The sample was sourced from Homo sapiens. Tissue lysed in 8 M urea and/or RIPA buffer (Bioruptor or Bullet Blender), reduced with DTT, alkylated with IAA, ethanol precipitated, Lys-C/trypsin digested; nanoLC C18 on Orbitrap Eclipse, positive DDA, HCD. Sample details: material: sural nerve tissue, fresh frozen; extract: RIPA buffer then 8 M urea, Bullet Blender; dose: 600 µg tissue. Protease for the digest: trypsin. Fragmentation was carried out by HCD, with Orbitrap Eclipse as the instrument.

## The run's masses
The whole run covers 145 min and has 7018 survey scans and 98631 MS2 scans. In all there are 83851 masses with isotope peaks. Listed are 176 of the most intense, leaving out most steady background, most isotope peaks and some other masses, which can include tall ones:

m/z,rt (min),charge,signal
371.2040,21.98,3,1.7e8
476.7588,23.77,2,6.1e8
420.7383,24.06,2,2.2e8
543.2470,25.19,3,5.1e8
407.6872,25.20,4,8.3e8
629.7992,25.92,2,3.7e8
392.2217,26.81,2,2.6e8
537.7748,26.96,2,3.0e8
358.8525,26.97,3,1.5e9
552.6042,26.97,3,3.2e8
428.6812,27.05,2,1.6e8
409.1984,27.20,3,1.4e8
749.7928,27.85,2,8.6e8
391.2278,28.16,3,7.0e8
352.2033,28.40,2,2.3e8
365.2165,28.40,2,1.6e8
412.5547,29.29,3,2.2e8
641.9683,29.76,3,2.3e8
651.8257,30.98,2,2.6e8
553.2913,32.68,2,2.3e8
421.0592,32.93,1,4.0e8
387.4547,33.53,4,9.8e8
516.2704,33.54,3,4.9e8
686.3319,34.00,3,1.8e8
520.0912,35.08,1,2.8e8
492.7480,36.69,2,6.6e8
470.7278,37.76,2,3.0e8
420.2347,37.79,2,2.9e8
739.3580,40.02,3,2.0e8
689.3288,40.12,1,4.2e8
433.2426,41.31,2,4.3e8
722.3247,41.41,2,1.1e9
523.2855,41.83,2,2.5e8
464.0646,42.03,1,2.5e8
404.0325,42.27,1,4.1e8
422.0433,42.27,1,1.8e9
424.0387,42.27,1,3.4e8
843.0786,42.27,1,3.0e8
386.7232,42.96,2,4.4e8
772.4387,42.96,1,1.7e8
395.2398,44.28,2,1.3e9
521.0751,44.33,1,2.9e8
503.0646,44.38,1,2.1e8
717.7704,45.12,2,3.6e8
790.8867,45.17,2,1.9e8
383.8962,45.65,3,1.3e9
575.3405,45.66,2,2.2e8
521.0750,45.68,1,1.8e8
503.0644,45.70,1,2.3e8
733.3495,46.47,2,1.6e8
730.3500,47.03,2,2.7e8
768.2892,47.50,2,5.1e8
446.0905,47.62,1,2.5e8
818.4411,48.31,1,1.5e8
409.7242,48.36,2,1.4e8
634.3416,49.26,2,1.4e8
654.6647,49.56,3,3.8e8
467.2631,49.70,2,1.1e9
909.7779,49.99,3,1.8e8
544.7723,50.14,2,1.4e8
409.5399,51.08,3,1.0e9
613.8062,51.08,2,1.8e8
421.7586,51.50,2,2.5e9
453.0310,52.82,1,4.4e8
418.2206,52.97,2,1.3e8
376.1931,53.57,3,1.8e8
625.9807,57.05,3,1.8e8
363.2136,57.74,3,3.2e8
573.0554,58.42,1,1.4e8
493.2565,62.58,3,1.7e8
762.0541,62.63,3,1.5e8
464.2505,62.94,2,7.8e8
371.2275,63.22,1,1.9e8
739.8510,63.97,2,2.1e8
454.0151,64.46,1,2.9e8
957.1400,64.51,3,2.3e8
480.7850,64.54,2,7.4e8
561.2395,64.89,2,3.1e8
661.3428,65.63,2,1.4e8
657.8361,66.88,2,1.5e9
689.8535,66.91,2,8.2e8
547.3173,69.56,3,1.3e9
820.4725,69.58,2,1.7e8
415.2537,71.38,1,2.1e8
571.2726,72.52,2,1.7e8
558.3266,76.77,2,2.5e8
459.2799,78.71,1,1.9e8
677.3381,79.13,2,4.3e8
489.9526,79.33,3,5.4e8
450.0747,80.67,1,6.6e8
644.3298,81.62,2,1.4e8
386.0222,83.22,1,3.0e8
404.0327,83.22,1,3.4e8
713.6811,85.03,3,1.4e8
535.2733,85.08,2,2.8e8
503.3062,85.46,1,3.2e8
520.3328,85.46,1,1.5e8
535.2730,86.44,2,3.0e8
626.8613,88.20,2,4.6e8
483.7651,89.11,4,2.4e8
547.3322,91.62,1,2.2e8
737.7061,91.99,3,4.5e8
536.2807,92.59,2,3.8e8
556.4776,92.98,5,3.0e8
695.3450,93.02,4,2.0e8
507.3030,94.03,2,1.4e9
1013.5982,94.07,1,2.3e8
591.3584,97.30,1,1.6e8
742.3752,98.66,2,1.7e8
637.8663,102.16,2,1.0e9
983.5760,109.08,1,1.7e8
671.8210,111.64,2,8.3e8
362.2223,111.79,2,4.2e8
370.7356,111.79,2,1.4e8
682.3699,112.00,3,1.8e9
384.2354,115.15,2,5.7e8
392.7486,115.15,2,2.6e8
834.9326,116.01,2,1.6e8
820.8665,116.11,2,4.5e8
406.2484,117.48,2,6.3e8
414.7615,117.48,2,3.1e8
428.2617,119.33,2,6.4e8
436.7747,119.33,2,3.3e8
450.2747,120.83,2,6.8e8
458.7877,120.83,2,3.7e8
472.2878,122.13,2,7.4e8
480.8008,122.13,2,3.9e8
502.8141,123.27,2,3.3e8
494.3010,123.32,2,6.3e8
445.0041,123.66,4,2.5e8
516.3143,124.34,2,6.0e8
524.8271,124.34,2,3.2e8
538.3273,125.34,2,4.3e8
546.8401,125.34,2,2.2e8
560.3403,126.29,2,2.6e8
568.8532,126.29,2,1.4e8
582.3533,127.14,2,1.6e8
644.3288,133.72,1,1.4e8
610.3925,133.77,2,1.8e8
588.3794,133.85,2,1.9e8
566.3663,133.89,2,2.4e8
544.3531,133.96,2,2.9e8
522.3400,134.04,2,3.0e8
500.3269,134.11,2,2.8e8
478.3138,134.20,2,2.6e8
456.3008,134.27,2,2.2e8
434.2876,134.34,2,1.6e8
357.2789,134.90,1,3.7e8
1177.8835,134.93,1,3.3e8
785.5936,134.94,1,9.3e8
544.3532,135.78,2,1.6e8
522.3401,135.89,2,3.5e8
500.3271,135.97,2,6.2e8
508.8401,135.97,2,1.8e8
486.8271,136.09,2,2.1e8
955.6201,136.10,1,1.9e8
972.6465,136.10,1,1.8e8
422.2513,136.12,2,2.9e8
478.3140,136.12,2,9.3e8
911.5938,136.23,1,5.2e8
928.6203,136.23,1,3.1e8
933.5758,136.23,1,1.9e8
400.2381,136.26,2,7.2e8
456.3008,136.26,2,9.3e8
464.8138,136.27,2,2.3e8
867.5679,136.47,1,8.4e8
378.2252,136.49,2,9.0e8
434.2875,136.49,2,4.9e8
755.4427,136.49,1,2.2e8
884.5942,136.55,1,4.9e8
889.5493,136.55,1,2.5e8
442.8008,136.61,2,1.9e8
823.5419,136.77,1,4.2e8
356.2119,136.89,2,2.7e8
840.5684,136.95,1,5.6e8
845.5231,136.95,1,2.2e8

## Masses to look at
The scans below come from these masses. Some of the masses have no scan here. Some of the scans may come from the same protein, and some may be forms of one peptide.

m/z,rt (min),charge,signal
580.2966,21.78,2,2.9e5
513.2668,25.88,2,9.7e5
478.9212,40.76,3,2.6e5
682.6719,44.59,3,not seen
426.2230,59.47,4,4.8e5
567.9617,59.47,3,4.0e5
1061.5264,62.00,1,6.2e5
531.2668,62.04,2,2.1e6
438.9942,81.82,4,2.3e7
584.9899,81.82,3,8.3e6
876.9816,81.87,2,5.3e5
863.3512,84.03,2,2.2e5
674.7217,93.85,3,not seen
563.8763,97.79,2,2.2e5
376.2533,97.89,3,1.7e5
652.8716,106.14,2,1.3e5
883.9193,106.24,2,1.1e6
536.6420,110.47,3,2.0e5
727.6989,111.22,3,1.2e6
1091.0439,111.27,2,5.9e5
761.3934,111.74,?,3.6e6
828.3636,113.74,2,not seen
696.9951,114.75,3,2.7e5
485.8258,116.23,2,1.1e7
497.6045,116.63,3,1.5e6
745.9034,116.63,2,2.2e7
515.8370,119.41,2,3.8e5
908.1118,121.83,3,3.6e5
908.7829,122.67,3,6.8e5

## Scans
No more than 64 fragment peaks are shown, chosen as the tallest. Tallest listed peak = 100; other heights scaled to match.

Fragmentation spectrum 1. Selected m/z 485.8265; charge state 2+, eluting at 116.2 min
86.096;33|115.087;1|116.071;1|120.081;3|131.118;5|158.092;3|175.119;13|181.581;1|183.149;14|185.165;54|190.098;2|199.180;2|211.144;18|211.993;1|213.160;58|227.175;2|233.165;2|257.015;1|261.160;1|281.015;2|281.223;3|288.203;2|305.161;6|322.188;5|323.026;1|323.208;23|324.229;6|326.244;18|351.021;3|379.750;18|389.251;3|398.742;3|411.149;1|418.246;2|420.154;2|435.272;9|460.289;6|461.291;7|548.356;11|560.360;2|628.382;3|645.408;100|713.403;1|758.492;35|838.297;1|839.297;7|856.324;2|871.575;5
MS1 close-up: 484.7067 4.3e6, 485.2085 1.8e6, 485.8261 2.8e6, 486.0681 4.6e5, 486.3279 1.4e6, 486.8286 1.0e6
Labelled peaks:
ion	m/z
y1	175.12
y2	322.19
y3	435.27
y4	548.36
y5	645.41
y5^2	323.21
y6	758.49
y6^2	379.75
y7	871.58
b2	213.16
b3	326.24
y1-17	158.09
y2-17	305.16
y3-17	418.25
y5-17	628.38
a2	185.17
int. LP-28	183.15
int. LL-28	199.18
int. LP	211.14
int. LL	227.18
int. IF-28	233.17
int. IF	261.16
int. LLP	324.23
immonium L/I	86.10
immonium F	120.08
First choice: VLLPLIFR
Reliability: 99%
Alternative assignments: n/a
Protein: Band 3 anion transport protein (SLC4A1, P02730)

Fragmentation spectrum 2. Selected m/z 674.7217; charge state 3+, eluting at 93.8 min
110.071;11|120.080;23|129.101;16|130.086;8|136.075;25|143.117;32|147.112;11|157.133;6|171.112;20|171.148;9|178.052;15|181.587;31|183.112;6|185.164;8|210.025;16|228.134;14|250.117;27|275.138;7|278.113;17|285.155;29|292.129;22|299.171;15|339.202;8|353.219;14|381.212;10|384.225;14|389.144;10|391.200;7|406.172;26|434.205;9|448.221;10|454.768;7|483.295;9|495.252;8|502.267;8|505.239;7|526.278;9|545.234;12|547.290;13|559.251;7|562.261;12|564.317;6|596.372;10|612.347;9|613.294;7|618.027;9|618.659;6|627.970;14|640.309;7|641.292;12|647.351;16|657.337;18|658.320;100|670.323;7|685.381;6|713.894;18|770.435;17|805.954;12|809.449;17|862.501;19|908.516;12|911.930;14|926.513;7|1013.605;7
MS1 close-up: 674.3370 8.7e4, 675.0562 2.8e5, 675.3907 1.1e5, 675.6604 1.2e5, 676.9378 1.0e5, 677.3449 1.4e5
Labelled peaks:
ion	m/z
y1	147.11
y13^2	685.38
y14^2	713.89
y15^2	770.44
y16^2	805.95
y17^2	862.50
y18^2	926.51
b2	171.11
b3	299.17
b5	483.30
b6	596.37
y1-18	129.10
y1-17	130.09
a2	143.12
int. GVQ	285.16
int. NGVL	384.23
int. YNGV	434.21
immonium H	110.07
immonium Y	136.08
First choice: AVQLAIGVQAVHYNGVLAAK
Reliability: 90%
Alternative assignments: n/a
Protein: Protein 4.2 (EPB42, P16452)

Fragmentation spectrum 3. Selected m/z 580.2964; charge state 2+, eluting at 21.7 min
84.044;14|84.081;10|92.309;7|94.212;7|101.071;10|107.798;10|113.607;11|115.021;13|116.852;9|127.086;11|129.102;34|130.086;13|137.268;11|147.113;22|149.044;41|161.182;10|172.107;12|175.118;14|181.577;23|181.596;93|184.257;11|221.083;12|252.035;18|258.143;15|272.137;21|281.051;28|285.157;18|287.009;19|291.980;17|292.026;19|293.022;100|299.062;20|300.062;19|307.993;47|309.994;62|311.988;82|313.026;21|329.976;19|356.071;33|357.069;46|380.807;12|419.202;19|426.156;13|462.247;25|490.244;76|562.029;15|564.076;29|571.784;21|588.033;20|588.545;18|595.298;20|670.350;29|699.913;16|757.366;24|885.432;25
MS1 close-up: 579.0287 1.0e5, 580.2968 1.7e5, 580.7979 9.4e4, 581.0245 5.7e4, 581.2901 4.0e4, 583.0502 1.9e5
Labelled peaks:
ion	m/z
y1	147.11
y6	670.35
b2	272.14
b3	419.20
b4	490.24
b7	757.37
b8	885.43
y1-18	129.10
y1-17	130.09
y2-17	258.14
a4	462.25
precursor-17^2	571.78
immonium Q-17	84.04
immonium K-17	84.08
immonium Q	101.07
First choice: RDFAPP[+15.9949]GQQK
Reliability: 70%
Alternative assignments: n/a
Protein: Voltage-gated monoatomic cation channel TMEM109 (TMEM109, Q9BVC6), if the peptide is right

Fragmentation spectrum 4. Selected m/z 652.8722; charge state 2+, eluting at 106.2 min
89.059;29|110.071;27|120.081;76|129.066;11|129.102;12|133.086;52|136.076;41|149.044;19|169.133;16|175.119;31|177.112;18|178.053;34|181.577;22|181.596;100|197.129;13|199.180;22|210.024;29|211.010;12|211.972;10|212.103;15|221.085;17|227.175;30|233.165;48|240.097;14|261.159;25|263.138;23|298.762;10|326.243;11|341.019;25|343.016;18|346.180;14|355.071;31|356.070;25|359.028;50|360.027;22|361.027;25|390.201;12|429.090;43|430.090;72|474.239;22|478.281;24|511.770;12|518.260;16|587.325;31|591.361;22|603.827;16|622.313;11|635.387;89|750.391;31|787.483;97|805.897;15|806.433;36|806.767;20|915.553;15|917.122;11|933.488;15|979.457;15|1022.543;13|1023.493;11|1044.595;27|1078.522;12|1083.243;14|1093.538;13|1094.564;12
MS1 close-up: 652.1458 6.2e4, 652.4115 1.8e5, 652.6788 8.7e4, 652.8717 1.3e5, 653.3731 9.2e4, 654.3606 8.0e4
Labelled peaks:
ion	m/z
y1	175.12
y4	478.28
y5	591.36
y7	787.48
y8	915.55
y9	1044.60
b2	261.16
b3	390.20
b4	518.26
a2	233.17
immonium F	120.08
First choice: FLEQPVLGFVR
Reliability: 99%
Alternative assignments: n/a
Protein: Band 3 anion transport protein (SLC4A1, P02730)

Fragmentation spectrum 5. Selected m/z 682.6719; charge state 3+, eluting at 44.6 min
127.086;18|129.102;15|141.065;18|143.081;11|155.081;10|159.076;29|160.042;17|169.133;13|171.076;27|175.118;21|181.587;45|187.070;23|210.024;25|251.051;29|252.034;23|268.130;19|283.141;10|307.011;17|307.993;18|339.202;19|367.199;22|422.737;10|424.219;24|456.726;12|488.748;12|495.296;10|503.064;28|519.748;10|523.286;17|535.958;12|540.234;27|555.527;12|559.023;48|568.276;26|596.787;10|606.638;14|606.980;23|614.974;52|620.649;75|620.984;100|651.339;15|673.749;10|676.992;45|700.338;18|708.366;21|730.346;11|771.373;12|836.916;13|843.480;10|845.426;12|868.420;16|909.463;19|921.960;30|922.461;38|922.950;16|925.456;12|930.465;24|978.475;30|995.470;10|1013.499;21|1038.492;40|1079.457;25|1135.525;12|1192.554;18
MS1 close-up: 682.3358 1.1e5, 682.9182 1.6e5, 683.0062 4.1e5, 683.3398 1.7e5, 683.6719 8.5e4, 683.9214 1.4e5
Labelled peaks: no ion series assigned
First choice: unknown

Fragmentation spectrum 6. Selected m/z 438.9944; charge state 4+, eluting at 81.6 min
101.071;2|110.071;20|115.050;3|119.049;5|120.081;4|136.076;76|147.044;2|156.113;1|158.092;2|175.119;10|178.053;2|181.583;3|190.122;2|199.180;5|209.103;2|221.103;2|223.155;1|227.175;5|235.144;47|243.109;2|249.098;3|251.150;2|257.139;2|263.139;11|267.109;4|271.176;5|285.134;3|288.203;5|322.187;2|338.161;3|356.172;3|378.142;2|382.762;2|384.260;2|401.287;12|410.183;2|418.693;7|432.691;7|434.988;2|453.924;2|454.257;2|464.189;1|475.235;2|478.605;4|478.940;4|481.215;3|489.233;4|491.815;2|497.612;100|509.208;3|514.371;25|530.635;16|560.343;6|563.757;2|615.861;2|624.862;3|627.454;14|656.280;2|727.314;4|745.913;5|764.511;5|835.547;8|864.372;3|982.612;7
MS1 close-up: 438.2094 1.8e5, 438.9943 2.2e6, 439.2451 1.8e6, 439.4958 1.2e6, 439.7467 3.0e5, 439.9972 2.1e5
Labelled peaks:
ion	m/z
y1	175.12
y2	288.20
y3	401.29
y4	514.37
y5	627.45
y6	764.51
y6^2	382.76
y7	835.55
y8	982.61
y8^2	491.82
y9^2	560.34
y10^2	624.86
y12^3	478.61
y13^2	745.91
y13^3	497.61
y14^3	530.64
b2	263.14
b10^2	563.76
y1-17	158.09
y2-17	271.18
y3-17	384.26
y10-18^2	615.86
a2	235.14
int. GG	115.05
int. LL-28	199.18
int. AH	209.10
int. HL-28	223.16
int. LL	227.18
int. GGQ	243.11
int. EH-18	249.10
int. HL	251.15
int. HF-28	257.14
int. EH	267.11
int. HF	285.13
int. AHL	322.19
int. HFA	356.17
immonium Q	101.07
immonium H	110.07
immonium F	120.08
immonium Y	136.08
y12^3 iso1	478.94
First choice: YVGGQEHFAHLLILR
Reliability: 99%
Alternative assignments: n/a
Protein: Alpha-1-acid glycoprotein 1 (ORM1, P02763)

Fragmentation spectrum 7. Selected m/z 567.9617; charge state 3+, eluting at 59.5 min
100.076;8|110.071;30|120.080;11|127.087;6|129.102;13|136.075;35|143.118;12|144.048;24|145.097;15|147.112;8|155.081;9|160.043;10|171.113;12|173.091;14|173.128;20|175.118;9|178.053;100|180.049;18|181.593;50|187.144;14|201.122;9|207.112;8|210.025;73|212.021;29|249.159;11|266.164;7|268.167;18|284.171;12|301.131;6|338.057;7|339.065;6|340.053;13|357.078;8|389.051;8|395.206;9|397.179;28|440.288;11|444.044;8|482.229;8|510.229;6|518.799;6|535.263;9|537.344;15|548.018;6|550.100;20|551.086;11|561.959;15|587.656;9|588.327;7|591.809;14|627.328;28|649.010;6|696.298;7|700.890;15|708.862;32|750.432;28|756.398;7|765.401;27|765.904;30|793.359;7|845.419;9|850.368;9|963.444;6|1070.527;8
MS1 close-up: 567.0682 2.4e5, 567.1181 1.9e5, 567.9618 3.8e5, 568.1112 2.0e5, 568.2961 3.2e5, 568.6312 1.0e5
Labelled peaks:
ion	m/z
y1	147.11
y2	284.17
y7	845.42
y9^2	535.26
y10^2	591.81
y11^2	627.33
y12^2	708.86
y13^2	765.40
b2	173.09
y1-18	129.10
y2-18	266.16
y13-18^2	756.40
b2-18	155.08
b3-18	268.17
a2	145.10
precursor-18^3	561.96
int. SHAV	395.21
immonium H	110.07
immonium Y	136.08
y13^2 iso1	765.90
First choice: ATLYALSHAVNNYHK
Reliability: 99%
Alternative assignments: n/a
Protein: Apolipoprotein B-100 (APOB, P04114)

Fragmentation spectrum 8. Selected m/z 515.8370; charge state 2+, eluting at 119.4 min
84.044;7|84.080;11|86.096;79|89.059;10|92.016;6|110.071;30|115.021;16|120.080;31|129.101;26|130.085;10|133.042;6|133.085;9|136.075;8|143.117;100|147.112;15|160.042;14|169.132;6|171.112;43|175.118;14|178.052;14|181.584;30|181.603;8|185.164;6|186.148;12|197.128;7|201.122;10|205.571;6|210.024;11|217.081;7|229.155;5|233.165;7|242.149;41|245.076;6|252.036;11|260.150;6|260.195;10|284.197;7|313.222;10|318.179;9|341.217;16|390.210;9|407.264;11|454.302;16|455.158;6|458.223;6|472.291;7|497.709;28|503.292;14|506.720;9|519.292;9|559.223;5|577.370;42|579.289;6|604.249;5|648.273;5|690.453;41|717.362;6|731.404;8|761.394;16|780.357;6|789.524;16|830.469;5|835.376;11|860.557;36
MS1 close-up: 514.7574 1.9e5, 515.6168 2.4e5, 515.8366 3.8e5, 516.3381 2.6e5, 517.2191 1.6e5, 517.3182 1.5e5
Labelled peaks:
ion	m/z
y1	147.11
y2	260.20
y3	407.26
y5	577.37
y6	690.45
y7	789.52
y8	860.56
b2	171.11
b3	242.15
b4	341.22
b5	454.30
y1-18	129.10
y1-17	130.09
a2	143.12
a4	313.22
int. LAV	284.20
int. GIF	318.18
immonium K-17	84.08
immonium L/I	86.10
immonium F	120.08
First choice: GLAVLGIFLK
Reliability: 99%
Alternative assignments: n/a
Protein: Carbonic anhydrase 2 (CA2, P00918) (or a close relative)

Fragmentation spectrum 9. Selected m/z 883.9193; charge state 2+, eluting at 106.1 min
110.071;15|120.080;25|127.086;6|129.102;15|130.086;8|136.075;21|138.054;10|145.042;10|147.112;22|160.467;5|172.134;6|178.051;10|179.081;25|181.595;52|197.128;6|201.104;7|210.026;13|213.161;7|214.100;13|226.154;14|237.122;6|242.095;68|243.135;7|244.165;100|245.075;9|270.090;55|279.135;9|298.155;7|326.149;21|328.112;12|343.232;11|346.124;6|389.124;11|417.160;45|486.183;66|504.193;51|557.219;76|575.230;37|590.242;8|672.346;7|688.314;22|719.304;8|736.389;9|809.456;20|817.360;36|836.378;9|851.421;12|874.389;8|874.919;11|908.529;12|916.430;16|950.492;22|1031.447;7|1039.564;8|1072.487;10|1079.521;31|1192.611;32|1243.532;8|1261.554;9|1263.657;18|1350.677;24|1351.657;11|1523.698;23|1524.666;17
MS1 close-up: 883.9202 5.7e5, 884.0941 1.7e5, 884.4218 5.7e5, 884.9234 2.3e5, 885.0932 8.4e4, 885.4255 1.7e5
Labelled peaks:
ion	m/z
y1	147.11
y2	244.17
y11	1263.66
y12	1350.68
b3	346.12
b4	417.16
b5	504.19
y1-18	129.10
y1-17	130.09
y2-18	226.15
b3-18	328.11
b5-18	486.18
precursor-18^2	874.92
immonium H	110.07
immonium F	120.08
First choice: DTEASHLAPN[+0.9840]HTTFPK
Reliability: 35%
Alternative assignments: n/a
Protein: Selenocysteine insertion sequence-binding protein 2 (SECISBP2, Q96T21), if the peptide is right

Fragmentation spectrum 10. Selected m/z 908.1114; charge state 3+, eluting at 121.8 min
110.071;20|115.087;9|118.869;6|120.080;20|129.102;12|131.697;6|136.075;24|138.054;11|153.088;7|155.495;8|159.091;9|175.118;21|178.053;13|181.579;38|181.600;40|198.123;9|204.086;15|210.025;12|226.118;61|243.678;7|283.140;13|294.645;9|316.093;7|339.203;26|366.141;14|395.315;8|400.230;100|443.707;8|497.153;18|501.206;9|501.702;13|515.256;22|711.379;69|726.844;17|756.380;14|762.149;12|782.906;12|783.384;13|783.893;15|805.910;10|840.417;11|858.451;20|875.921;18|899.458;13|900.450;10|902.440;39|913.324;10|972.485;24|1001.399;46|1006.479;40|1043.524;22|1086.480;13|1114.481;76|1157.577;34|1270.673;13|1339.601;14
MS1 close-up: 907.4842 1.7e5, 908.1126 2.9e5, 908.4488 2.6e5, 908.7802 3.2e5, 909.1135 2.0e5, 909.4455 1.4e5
Labelled peaks:
ion	m/z
y1	175.12
y3	400.23
y4	515.26
y6	711.38
y7	858.45
y8	972.49
y9	1043.52
y10	1157.58
y11	1270.67
b8	1001.40
b9	1114.48
b11	1339.60
a9	1086.48
precursor-17^3	902.44
int. PQ-28	198.12
int. PQ	226.12
int. LPQ	339.20
immonium F	120.08
immonium Y	136.08
First choice: M[+15.9949]YS[-18.0106]YVTEELPQLINANFPVDPQR
Reliability: 25%
Alternative assignments: M[+15.9949]YSYVT[-18.0106]EELPQLINANFPVDPQR (prob. 25%); M[+15.9949]YSYVTE[-18.0106]ELPQLINANFPVDPQR (prob. 20%); M[+15.9949]YSYVTEE[-18.0106]LPQLINANFPVDPQR (prob. 20%)
Protein: S-formylglutathione hydrolase (ESD, P10768)

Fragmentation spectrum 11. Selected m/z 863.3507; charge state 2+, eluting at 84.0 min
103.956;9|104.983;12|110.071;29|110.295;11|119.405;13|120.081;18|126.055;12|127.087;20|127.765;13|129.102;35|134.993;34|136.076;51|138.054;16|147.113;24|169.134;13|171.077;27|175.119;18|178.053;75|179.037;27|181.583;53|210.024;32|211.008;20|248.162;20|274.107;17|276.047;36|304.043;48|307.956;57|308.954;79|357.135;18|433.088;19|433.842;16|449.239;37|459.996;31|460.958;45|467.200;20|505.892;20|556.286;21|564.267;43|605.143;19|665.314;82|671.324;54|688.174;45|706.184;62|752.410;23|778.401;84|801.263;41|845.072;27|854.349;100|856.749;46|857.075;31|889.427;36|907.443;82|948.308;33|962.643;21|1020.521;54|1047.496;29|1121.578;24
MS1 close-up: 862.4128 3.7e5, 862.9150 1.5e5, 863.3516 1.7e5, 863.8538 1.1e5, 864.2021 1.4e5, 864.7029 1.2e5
Labelled peaks:
ion	m/z
y1	147.11
y2	248.16
y4	449.24
y5	564.27
y6	665.31
y7	778.40
y8	907.44
y9	1020.52
y10	1121.58
b2	304.04
b3	433.09
b5	605.14
b6	706.18
b8	948.31
y1-18	129.10
y8-18	889.43
b6-18	688.17
b7-18	801.26
a2	276.05
precursor-18^2	854.35
int. DGT	274.11
First choice: C[+39.9949]C[+57.0215]EDGTLELTDSNTK
Reliability: 90%
Alternative assignments: n/a
Protein: Protein 4.2 (EPB42, P16452)

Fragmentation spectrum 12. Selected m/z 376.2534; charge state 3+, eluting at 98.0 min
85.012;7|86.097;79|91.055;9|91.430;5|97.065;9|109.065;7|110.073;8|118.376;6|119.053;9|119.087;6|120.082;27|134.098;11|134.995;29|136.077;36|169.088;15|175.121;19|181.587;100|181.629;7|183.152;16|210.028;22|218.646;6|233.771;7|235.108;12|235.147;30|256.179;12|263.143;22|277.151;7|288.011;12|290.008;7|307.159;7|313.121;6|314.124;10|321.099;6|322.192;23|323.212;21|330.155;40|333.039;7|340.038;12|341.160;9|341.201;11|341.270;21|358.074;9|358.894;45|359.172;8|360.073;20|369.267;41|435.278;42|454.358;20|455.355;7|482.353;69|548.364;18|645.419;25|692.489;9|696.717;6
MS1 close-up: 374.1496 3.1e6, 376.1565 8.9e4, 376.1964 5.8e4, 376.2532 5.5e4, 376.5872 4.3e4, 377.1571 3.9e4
Compared with scan 1, the neutral mass is about 156.10 Da heavier. Shared peaks include scan 1's y1, y2, y3, y4, y5 and y5^2. Moved by the same mass: scan 1's b2 to 369.27 (b3 here), b3 to 482.35 (b4 here).
Labelled peaks:
ion	m/z
y1	175.12
y2	322.19
y3	435.28
y4	548.36
y5	645.42
y5^2	323.21
b2	256.18
b3	369.27
b4	482.35
b6	692.49
a3	341.27
a4	454.36
immonium L/I	86.10
immonium F	120.08
First choice: RVLLPLIFR
Reliability: 99%
Alternative assignments: n/a
Protein: Band 3 anion transport protein (SLC4A1, P02730)

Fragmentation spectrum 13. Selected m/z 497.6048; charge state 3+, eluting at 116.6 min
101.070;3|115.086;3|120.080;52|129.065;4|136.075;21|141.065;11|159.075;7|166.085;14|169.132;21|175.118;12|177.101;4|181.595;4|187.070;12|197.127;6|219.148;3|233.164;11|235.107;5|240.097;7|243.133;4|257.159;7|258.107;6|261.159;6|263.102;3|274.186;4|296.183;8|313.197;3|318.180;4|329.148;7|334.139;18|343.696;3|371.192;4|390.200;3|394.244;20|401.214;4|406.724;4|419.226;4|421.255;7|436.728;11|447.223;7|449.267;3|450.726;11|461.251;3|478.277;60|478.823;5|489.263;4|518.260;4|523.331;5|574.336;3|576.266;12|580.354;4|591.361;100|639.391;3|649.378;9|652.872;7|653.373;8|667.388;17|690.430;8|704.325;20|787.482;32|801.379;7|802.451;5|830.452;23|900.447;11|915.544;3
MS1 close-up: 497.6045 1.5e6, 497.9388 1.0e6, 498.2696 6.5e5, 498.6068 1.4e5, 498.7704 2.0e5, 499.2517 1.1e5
Relative to scan 4, this peptide measures about 186.06 Da heavier. Shared peaks include scan 4's y1, y4, y5, y7 and y8. Moved by the same mass: that scan's b2 to 447.22 (b4 here), b3 to 576.27 (b5 here), b4 to 704.33 (b6 here).
Labelled peaks:
ion	m/z
y1	175.12
y2	274.19
y3	421.26
y4	478.28
y5	591.36
y5^2	296.18
y6	690.43
y7	787.48
y7^2	394.24
y8	915.54
y11^2	652.87
b2	187.07
b3	334.14
b4	447.22
b5	576.27
b6	704.33
b7	801.38
b8	900.45
y2-17	257.16
y4-17	461.25
y5-17	574.34
a2	159.08
a4	419.23
int. PV-28	169.13
int. PV	197.13
int. FL-28	233.16
int. DF-28	235.11
int. EQ-18	240.10
int. LE	243.13
int. EQ	258.11
int. FL	261.16
int. DF	263.10
int. LGF	318.18
int. LEQ	371.19
int. FLE	390.20
int. FLEQ	518.26
immonium Q	101.07
immonium F	120.08
y11^2 iso1	653.37
First choice: ADFLEQPVLGFVR
Reliability: 99%
Alternative assignments: n/a
Protein: Band 3 anion transport protein (SLC4A1, P02730)

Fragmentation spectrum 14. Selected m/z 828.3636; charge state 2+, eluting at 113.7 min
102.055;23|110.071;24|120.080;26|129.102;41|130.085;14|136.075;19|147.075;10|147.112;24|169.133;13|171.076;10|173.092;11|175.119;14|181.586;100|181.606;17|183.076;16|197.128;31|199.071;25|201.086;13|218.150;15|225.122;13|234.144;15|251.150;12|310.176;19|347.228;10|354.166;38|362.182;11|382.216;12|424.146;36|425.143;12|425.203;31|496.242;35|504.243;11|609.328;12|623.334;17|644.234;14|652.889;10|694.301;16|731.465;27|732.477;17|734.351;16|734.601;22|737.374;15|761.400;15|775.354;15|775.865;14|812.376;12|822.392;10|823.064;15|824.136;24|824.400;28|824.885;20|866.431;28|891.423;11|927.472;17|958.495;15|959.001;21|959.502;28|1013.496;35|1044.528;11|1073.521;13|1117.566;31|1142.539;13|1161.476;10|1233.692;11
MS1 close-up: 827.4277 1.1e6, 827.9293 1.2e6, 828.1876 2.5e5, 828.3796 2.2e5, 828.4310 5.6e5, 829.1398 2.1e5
Labelled peaks:
ion	m/z
y1	147.11
y2	234.14
y4	496.24
y1-18	129.10
y1-17	130.09
immonium E	102.06
immonium H	110.07
immonium F	120.08
First choice: KFM[+15.9949]DQHPEMDFSK
Reliability: 60%
Alternative assignments: KFMDQHPEM[+15.9949]DFSK (prob. 25%)
Protein: Nuclear migration protein nudC (NUDC, Q9Y266)

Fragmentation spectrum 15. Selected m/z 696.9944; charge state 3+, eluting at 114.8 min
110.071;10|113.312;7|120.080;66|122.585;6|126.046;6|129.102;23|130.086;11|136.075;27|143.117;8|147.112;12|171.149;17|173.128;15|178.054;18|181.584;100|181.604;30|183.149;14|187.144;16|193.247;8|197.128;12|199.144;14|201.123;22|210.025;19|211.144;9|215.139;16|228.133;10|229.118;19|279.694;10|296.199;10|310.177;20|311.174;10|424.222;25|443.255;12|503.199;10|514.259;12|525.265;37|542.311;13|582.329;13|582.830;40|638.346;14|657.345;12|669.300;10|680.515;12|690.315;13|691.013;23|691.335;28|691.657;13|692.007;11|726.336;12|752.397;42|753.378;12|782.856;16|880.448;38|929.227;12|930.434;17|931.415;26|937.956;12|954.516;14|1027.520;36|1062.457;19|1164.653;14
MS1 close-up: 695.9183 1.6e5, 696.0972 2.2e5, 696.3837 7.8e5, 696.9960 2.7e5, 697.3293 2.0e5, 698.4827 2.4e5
Labelled peaks:
ion	m/z
y1	147.11
y2	310.18
y3	424.22
y4	525.27
y5	638.35
y6	752.40
y7	880.45
y8	1027.52
y8^2	514.26
b2	215.14
b4	443.26
b5	542.31
b6	657.35
b8	931.42
b9	1062.46
y1-18	129.10
y1-17	130.09
b2-18	197.13
b3-18	296.20
a2	187.14
int. TV-28	173.13
int. TV	201.12
int. NL	228.13
int. VE	229.12
immonium F	120.08
immonium Y	136.08
First choice: LTVEVDC[+57.0215]NMFQNLTNYK
Reliability: 99%
Alternative assignments: n/a
Protein: Protein 4.2 (EPB42, P16452)

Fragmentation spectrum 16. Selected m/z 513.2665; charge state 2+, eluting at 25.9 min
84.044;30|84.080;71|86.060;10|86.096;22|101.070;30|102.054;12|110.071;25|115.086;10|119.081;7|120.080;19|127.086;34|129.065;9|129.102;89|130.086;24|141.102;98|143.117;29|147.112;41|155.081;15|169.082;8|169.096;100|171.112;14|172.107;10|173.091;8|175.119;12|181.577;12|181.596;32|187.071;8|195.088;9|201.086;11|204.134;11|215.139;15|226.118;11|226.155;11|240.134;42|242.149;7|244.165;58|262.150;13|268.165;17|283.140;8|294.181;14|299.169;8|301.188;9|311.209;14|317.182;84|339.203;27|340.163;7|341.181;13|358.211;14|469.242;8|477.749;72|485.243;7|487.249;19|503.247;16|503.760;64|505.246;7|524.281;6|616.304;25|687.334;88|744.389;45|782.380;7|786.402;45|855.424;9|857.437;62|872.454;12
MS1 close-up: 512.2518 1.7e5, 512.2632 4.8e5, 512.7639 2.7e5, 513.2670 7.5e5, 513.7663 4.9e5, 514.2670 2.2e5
Labelled peaks:
ion	m/z
y1	147.11
y2	244.17
y3	358.21
y4	487.25
y5	616.30
y6	687.33
y7	786.40
y8	857.44
y9^2	477.75
b2	169.10
b3	240.13
b4	339.20
b8	782.38
y1-18	129.10
y1-17	130.09
y2-18	226.16
y3-17	341.18
y4-18	469.24
a2	141.10
a4	311.21
int. AV-28	143.12
int. AV	171.11
int. AE-28	173.09
int. AE	201.09
int. AVA	242.15
int. PAV	268.17
immonium E-18	84.04
immonium K-17	84.08
immonium E	102.05
First choice: APAVAEENPK
Reliability: 99%
Alternative assignments: n/a
Protein: Insulin-like growth factor-binding protein 6 (IGFBP6, P24592)

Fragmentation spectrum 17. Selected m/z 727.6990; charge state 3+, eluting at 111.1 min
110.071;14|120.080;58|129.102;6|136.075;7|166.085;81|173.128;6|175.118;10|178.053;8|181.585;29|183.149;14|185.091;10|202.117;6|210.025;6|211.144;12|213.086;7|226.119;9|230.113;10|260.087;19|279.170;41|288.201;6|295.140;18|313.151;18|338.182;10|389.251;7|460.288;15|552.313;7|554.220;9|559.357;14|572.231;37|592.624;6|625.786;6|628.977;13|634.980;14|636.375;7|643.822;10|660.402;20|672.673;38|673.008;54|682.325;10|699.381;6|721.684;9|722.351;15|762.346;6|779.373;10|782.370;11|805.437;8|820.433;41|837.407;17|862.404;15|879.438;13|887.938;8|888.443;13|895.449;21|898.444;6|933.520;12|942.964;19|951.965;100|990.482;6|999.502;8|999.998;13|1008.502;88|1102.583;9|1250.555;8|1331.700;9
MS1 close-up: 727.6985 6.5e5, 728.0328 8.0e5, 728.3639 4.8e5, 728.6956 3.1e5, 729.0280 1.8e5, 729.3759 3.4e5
Labelled peaks:
ion	m/z
y1	166.09
y2	279.17
y11^2	643.82
y14^2	805.44
b3	260.09
b6	572.23
b8	782.37
b9	895.45
b16^2	837.41
b17^2	887.94
b18^2	951.97
b19^2	1008.50
b6-18	554.22
b18-18^2	942.96
b19-18^2	999.50
b19-17^2	1000.00
precursor-18^3	721.68
int. PL-28	183.15
int. PS	185.09
int. TQ-28	202.12
int. PL	211.14
int. DP	213.09
int. QP	226.12
int. TQ	230.11
int. PSQ-18	295.14
int. PSQ	313.15
int. PSQPLL	636.38
immonium H	110.07
immonium F	120.08
b17^2 iso1	888.44
First choice: SGDPSQPLLPQHSSLETQLF
Reliability: 90%
Alternative assignments: n/a
Protein: Band 3 anion transport protein (SLC4A1, P02730)

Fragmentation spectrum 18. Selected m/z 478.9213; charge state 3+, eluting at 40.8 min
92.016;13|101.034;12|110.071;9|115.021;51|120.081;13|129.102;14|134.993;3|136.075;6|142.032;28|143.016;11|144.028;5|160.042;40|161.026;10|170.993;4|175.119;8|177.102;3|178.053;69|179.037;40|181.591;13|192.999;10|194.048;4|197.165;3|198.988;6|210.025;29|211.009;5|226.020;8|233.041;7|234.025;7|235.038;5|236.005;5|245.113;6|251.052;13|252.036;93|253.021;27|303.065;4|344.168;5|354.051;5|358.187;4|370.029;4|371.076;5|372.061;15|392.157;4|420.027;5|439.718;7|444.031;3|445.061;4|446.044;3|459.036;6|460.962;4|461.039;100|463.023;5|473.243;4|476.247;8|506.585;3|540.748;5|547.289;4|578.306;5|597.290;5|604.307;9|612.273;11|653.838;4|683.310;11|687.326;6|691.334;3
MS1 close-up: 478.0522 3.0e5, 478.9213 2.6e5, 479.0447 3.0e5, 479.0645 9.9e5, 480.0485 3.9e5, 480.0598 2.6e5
Labelled peaks:
ion	m/z
y1	175.12
y4	578.31
y5^2	358.19
y6^2	439.72
y8^2	540.75
y9^2	597.29
y10^2	653.84
precursor-17^3	473.24
immonium H	110.07
immonium F	120.08
immonium Y	136.08
First choice: KIISDYHQQFR
Reliability: 90%
Alternative assignments: n/a
Protein: Apolipoprotein B-100 (APOB, P04114)

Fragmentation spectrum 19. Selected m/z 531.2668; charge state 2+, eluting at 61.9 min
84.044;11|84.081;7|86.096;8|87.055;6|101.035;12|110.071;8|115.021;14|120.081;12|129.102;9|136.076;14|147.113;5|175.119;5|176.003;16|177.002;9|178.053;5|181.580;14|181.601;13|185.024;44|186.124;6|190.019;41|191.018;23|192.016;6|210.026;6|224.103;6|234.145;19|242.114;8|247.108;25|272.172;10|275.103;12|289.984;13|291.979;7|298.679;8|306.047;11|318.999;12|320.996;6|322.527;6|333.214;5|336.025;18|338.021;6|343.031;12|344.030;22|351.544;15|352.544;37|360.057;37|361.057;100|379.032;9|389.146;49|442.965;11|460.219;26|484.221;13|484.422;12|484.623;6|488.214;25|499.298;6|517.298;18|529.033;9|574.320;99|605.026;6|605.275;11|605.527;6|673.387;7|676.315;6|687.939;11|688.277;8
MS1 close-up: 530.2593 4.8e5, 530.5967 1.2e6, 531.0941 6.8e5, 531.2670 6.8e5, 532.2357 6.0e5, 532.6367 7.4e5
Labelled peaks:
ion	m/z
y1	147.11
y2	234.15
y3	333.21
y5	517.30
y6	574.32
y7	673.39
b2	275.10
b3	389.15
b4	488.21
y1-18	129.10
a1	84.04
a2	247.11
a4	460.22
int. GPS-18	224.10
int. GPS	242.11
immonium K-17	84.08
immonium N	87.06
immonium Y	136.08
First choice: [-17.0265]-QYNVGPSVSK
Reliability: 99%
Alternative assignments: n/a
Protein: Fibronectin (FN1, P02751)

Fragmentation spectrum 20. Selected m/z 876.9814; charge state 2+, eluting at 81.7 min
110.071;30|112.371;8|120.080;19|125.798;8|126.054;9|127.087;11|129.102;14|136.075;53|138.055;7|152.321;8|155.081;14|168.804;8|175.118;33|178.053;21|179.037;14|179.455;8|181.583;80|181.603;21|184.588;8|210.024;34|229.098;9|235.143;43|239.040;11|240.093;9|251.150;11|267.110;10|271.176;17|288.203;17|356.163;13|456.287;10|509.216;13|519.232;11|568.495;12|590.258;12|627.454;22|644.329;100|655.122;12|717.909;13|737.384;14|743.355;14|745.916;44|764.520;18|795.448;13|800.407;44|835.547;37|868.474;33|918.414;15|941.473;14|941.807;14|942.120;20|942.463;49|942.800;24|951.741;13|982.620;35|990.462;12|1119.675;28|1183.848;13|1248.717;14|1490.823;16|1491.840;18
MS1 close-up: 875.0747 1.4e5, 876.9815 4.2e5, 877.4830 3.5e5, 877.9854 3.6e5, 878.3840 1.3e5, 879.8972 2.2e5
Same neutral mass as scan 6, in a different charge state and at about the same time. The peaks in common include scan 6's y1, y2, y5, y6, y7, y8 and y13^2.
Labelled peaks:
ion	m/z
y1	175.12
y2	288.20
y5	627.45
y6	764.52
y7	835.55
y8	982.62
y9	1119.68
y10	1248.72
y13	1490.82
y13^2	745.92
y14^2	795.45
b8	918.41
y2-17	271.18
a2	235.14
precursor-17^2	868.47
immonium H	110.07
immonium F	120.08
immonium Y	136.08
First choice: YVGGQEHFAHLLILR
Reliability: 99%
Alternative assignments: n/a
Protein: Alpha-1-acid glycoprotein 1 (ORM1, P02763)

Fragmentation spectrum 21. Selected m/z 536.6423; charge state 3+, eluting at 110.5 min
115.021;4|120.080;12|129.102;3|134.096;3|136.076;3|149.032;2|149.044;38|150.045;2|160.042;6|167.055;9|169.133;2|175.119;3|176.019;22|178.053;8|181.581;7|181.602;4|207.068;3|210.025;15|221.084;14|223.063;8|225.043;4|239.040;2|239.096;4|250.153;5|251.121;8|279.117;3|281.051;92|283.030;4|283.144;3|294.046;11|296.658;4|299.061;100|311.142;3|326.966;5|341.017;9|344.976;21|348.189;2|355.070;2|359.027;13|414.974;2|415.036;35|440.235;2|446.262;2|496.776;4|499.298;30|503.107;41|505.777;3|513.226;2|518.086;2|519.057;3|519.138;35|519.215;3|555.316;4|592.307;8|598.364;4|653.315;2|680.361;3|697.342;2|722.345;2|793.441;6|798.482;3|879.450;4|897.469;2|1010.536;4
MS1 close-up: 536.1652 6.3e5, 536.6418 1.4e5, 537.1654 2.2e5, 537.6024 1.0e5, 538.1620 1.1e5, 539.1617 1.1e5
Labelled peaks:
ion	m/z
y1	175.12
y4	499.30
y4^2	250.15
y5	598.36
y7	798.48
b5	513.23
b7	697.34
b9	897.47
b10	1010.54
b9-18	879.45
First choice: APSEQALLSLVPVQR
Reliability: 55%
Alternative assignments: n/a
Protein: Band 3 anion transport protein (SLC4A1, P02730), if the peptide is right

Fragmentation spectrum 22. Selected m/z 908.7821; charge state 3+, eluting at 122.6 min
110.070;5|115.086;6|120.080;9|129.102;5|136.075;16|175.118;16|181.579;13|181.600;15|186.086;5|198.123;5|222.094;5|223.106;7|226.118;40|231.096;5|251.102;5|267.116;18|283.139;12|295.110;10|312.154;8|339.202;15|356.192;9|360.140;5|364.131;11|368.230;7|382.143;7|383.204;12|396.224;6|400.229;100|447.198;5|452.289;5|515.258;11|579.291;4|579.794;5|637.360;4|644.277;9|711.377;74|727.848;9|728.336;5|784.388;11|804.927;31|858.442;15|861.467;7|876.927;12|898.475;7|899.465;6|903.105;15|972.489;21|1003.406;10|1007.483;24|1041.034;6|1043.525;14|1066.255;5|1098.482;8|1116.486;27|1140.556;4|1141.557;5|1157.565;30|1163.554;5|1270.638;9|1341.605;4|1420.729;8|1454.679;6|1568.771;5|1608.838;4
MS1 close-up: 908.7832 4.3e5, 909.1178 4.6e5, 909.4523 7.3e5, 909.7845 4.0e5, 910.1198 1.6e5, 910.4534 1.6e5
Labelled peaks:
ion	m/z
y1	175.12
y3	400.23
y4	515.26
y6	711.38
y6^2	356.19
y7	858.44
y8	972.49
y9	1043.53
y10	1157.57
y10^2	579.29
y11	1270.64
y14	1608.84
y14^2	804.93
y15^2	861.47
y18^2	1041.03
b2	295.11
b3	382.14
b5	644.28
b8	1003.41
b9	1116.49
b11	1341.61
b12	1454.68
y3-17	383.20
y10-17	1140.56
b3-18	364.13
b9-18	1098.48
a2	267.12
precursor-17^3	903.11
int. NA	186.09
int. PQ-28	198.12
int. YS-28	223.11
int. PQ	226.12
int. TE	231.10
int. YS	251.10
int. PVD	312.15
int. LPQ	339.20
int. TEE	360.14
int. NANF	447.20
int. LPQL	452.29
immonium F	120.08
immonium Y	136.08
y10^2 iso1	579.79
y10-17 iso1	1141.56
First choice: MYSYVTEELPQLINANFPVDPQR
Reliability: 99%
Alternative assignments: n/a
Protein: S-formylglutathione hydrolase (ESD, P10768)

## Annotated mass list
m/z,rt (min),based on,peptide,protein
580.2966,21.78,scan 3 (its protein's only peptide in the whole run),RDFAPP[+15.9949]GQQK (uncertain),"TMEM109, if the peptide is right (rests on one peptide)"
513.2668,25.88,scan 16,APAVAEENPK,IGFBP6
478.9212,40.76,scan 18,KIISDYHQQFR,APOB
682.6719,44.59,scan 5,no label,-
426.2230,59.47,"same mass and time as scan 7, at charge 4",ATLYALSHAVNNYHK,APOB
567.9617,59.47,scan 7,ATLYALSHAVNNYHK,APOB
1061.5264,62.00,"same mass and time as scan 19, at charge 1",[-17.0265]-QYNVGPSVSK,FN1
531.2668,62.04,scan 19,[-17.0265]-QYNVGPSVSK,FN1
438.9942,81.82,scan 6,YVGGQEHFAHLLILR,ORM1
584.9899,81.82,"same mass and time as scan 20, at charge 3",YVGGQEHFAHLLILR,ORM1
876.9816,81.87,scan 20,YVGGQEHFAHLLILR,ORM1
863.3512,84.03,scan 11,C[+39.9949]C[+57.0215]EDGTLELTDSNTK,EPB42
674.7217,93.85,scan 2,AVQLAIGVQAVHYNGVLAAK,EPB42
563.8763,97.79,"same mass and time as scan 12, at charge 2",RVLLPLIFR,SLC4A1
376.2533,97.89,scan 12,RVLLPLIFR,SLC4A1
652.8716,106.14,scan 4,FLEQPVLGFVR,SLC4A1
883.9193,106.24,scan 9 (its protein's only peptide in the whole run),DTEASHLAPN[+0.9840]HTTFPK (only a guess),"SECISBP2, if the peptide is right (rests on one peptide)"
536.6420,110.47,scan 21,APSEQALLSLVPVQR (uncertain),"SLC4A1, if the peptide is right"
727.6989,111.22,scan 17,SGDPSQPLLPQHSSLETQLF,SLC4A1
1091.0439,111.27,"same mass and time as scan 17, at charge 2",SGDPSQPLLPQHSSLETQLF,SLC4A1
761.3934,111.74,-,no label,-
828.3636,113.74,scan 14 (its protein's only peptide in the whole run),KFM[+15.9949]DQHPEMDFSK (site uncertain),NUDC (rests on one peptide)
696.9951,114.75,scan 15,LTVEVDC[+57.0215]NMFQNLTNYK,EPB42
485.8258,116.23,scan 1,VLLPLIFR,SLC4A1
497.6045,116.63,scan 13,ADFLEQPVLGFVR,SLC4A1
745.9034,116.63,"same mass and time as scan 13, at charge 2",ADFLEQPVLGFVR,SLC4A1
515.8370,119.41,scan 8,GLAVLGIFLK,CA2 (or a close relative)
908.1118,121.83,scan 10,M[+15.9949]YS[-18.0106]YVTEELPQLINANFPVDPQR (site uncertain),ESD
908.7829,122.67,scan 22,MYSYVTEELPQLINANFPVDPQR,ESD

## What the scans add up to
- Scans 1, 4, 12, 13 and 17: 5 peptides of Band 3 anion transport protein (SLC4A1, P02730). These scans cover residues 181-200, 234-246 and 871-879 of its 911 residues. Scan 21 may belong here too.
- Scans 2, 11 and 15: 3 peptides of Protein 4.2 (EPB42, P16452). These scans cover residues 398-412, 506-525 and 664-680 of its 691 residues.
- Scans 7 and 18: 2 peptides of Apolipoprotein B-100 (APOB, P04114). These scans cover residues 440-454 and 4486-4496 of its 4563 residues.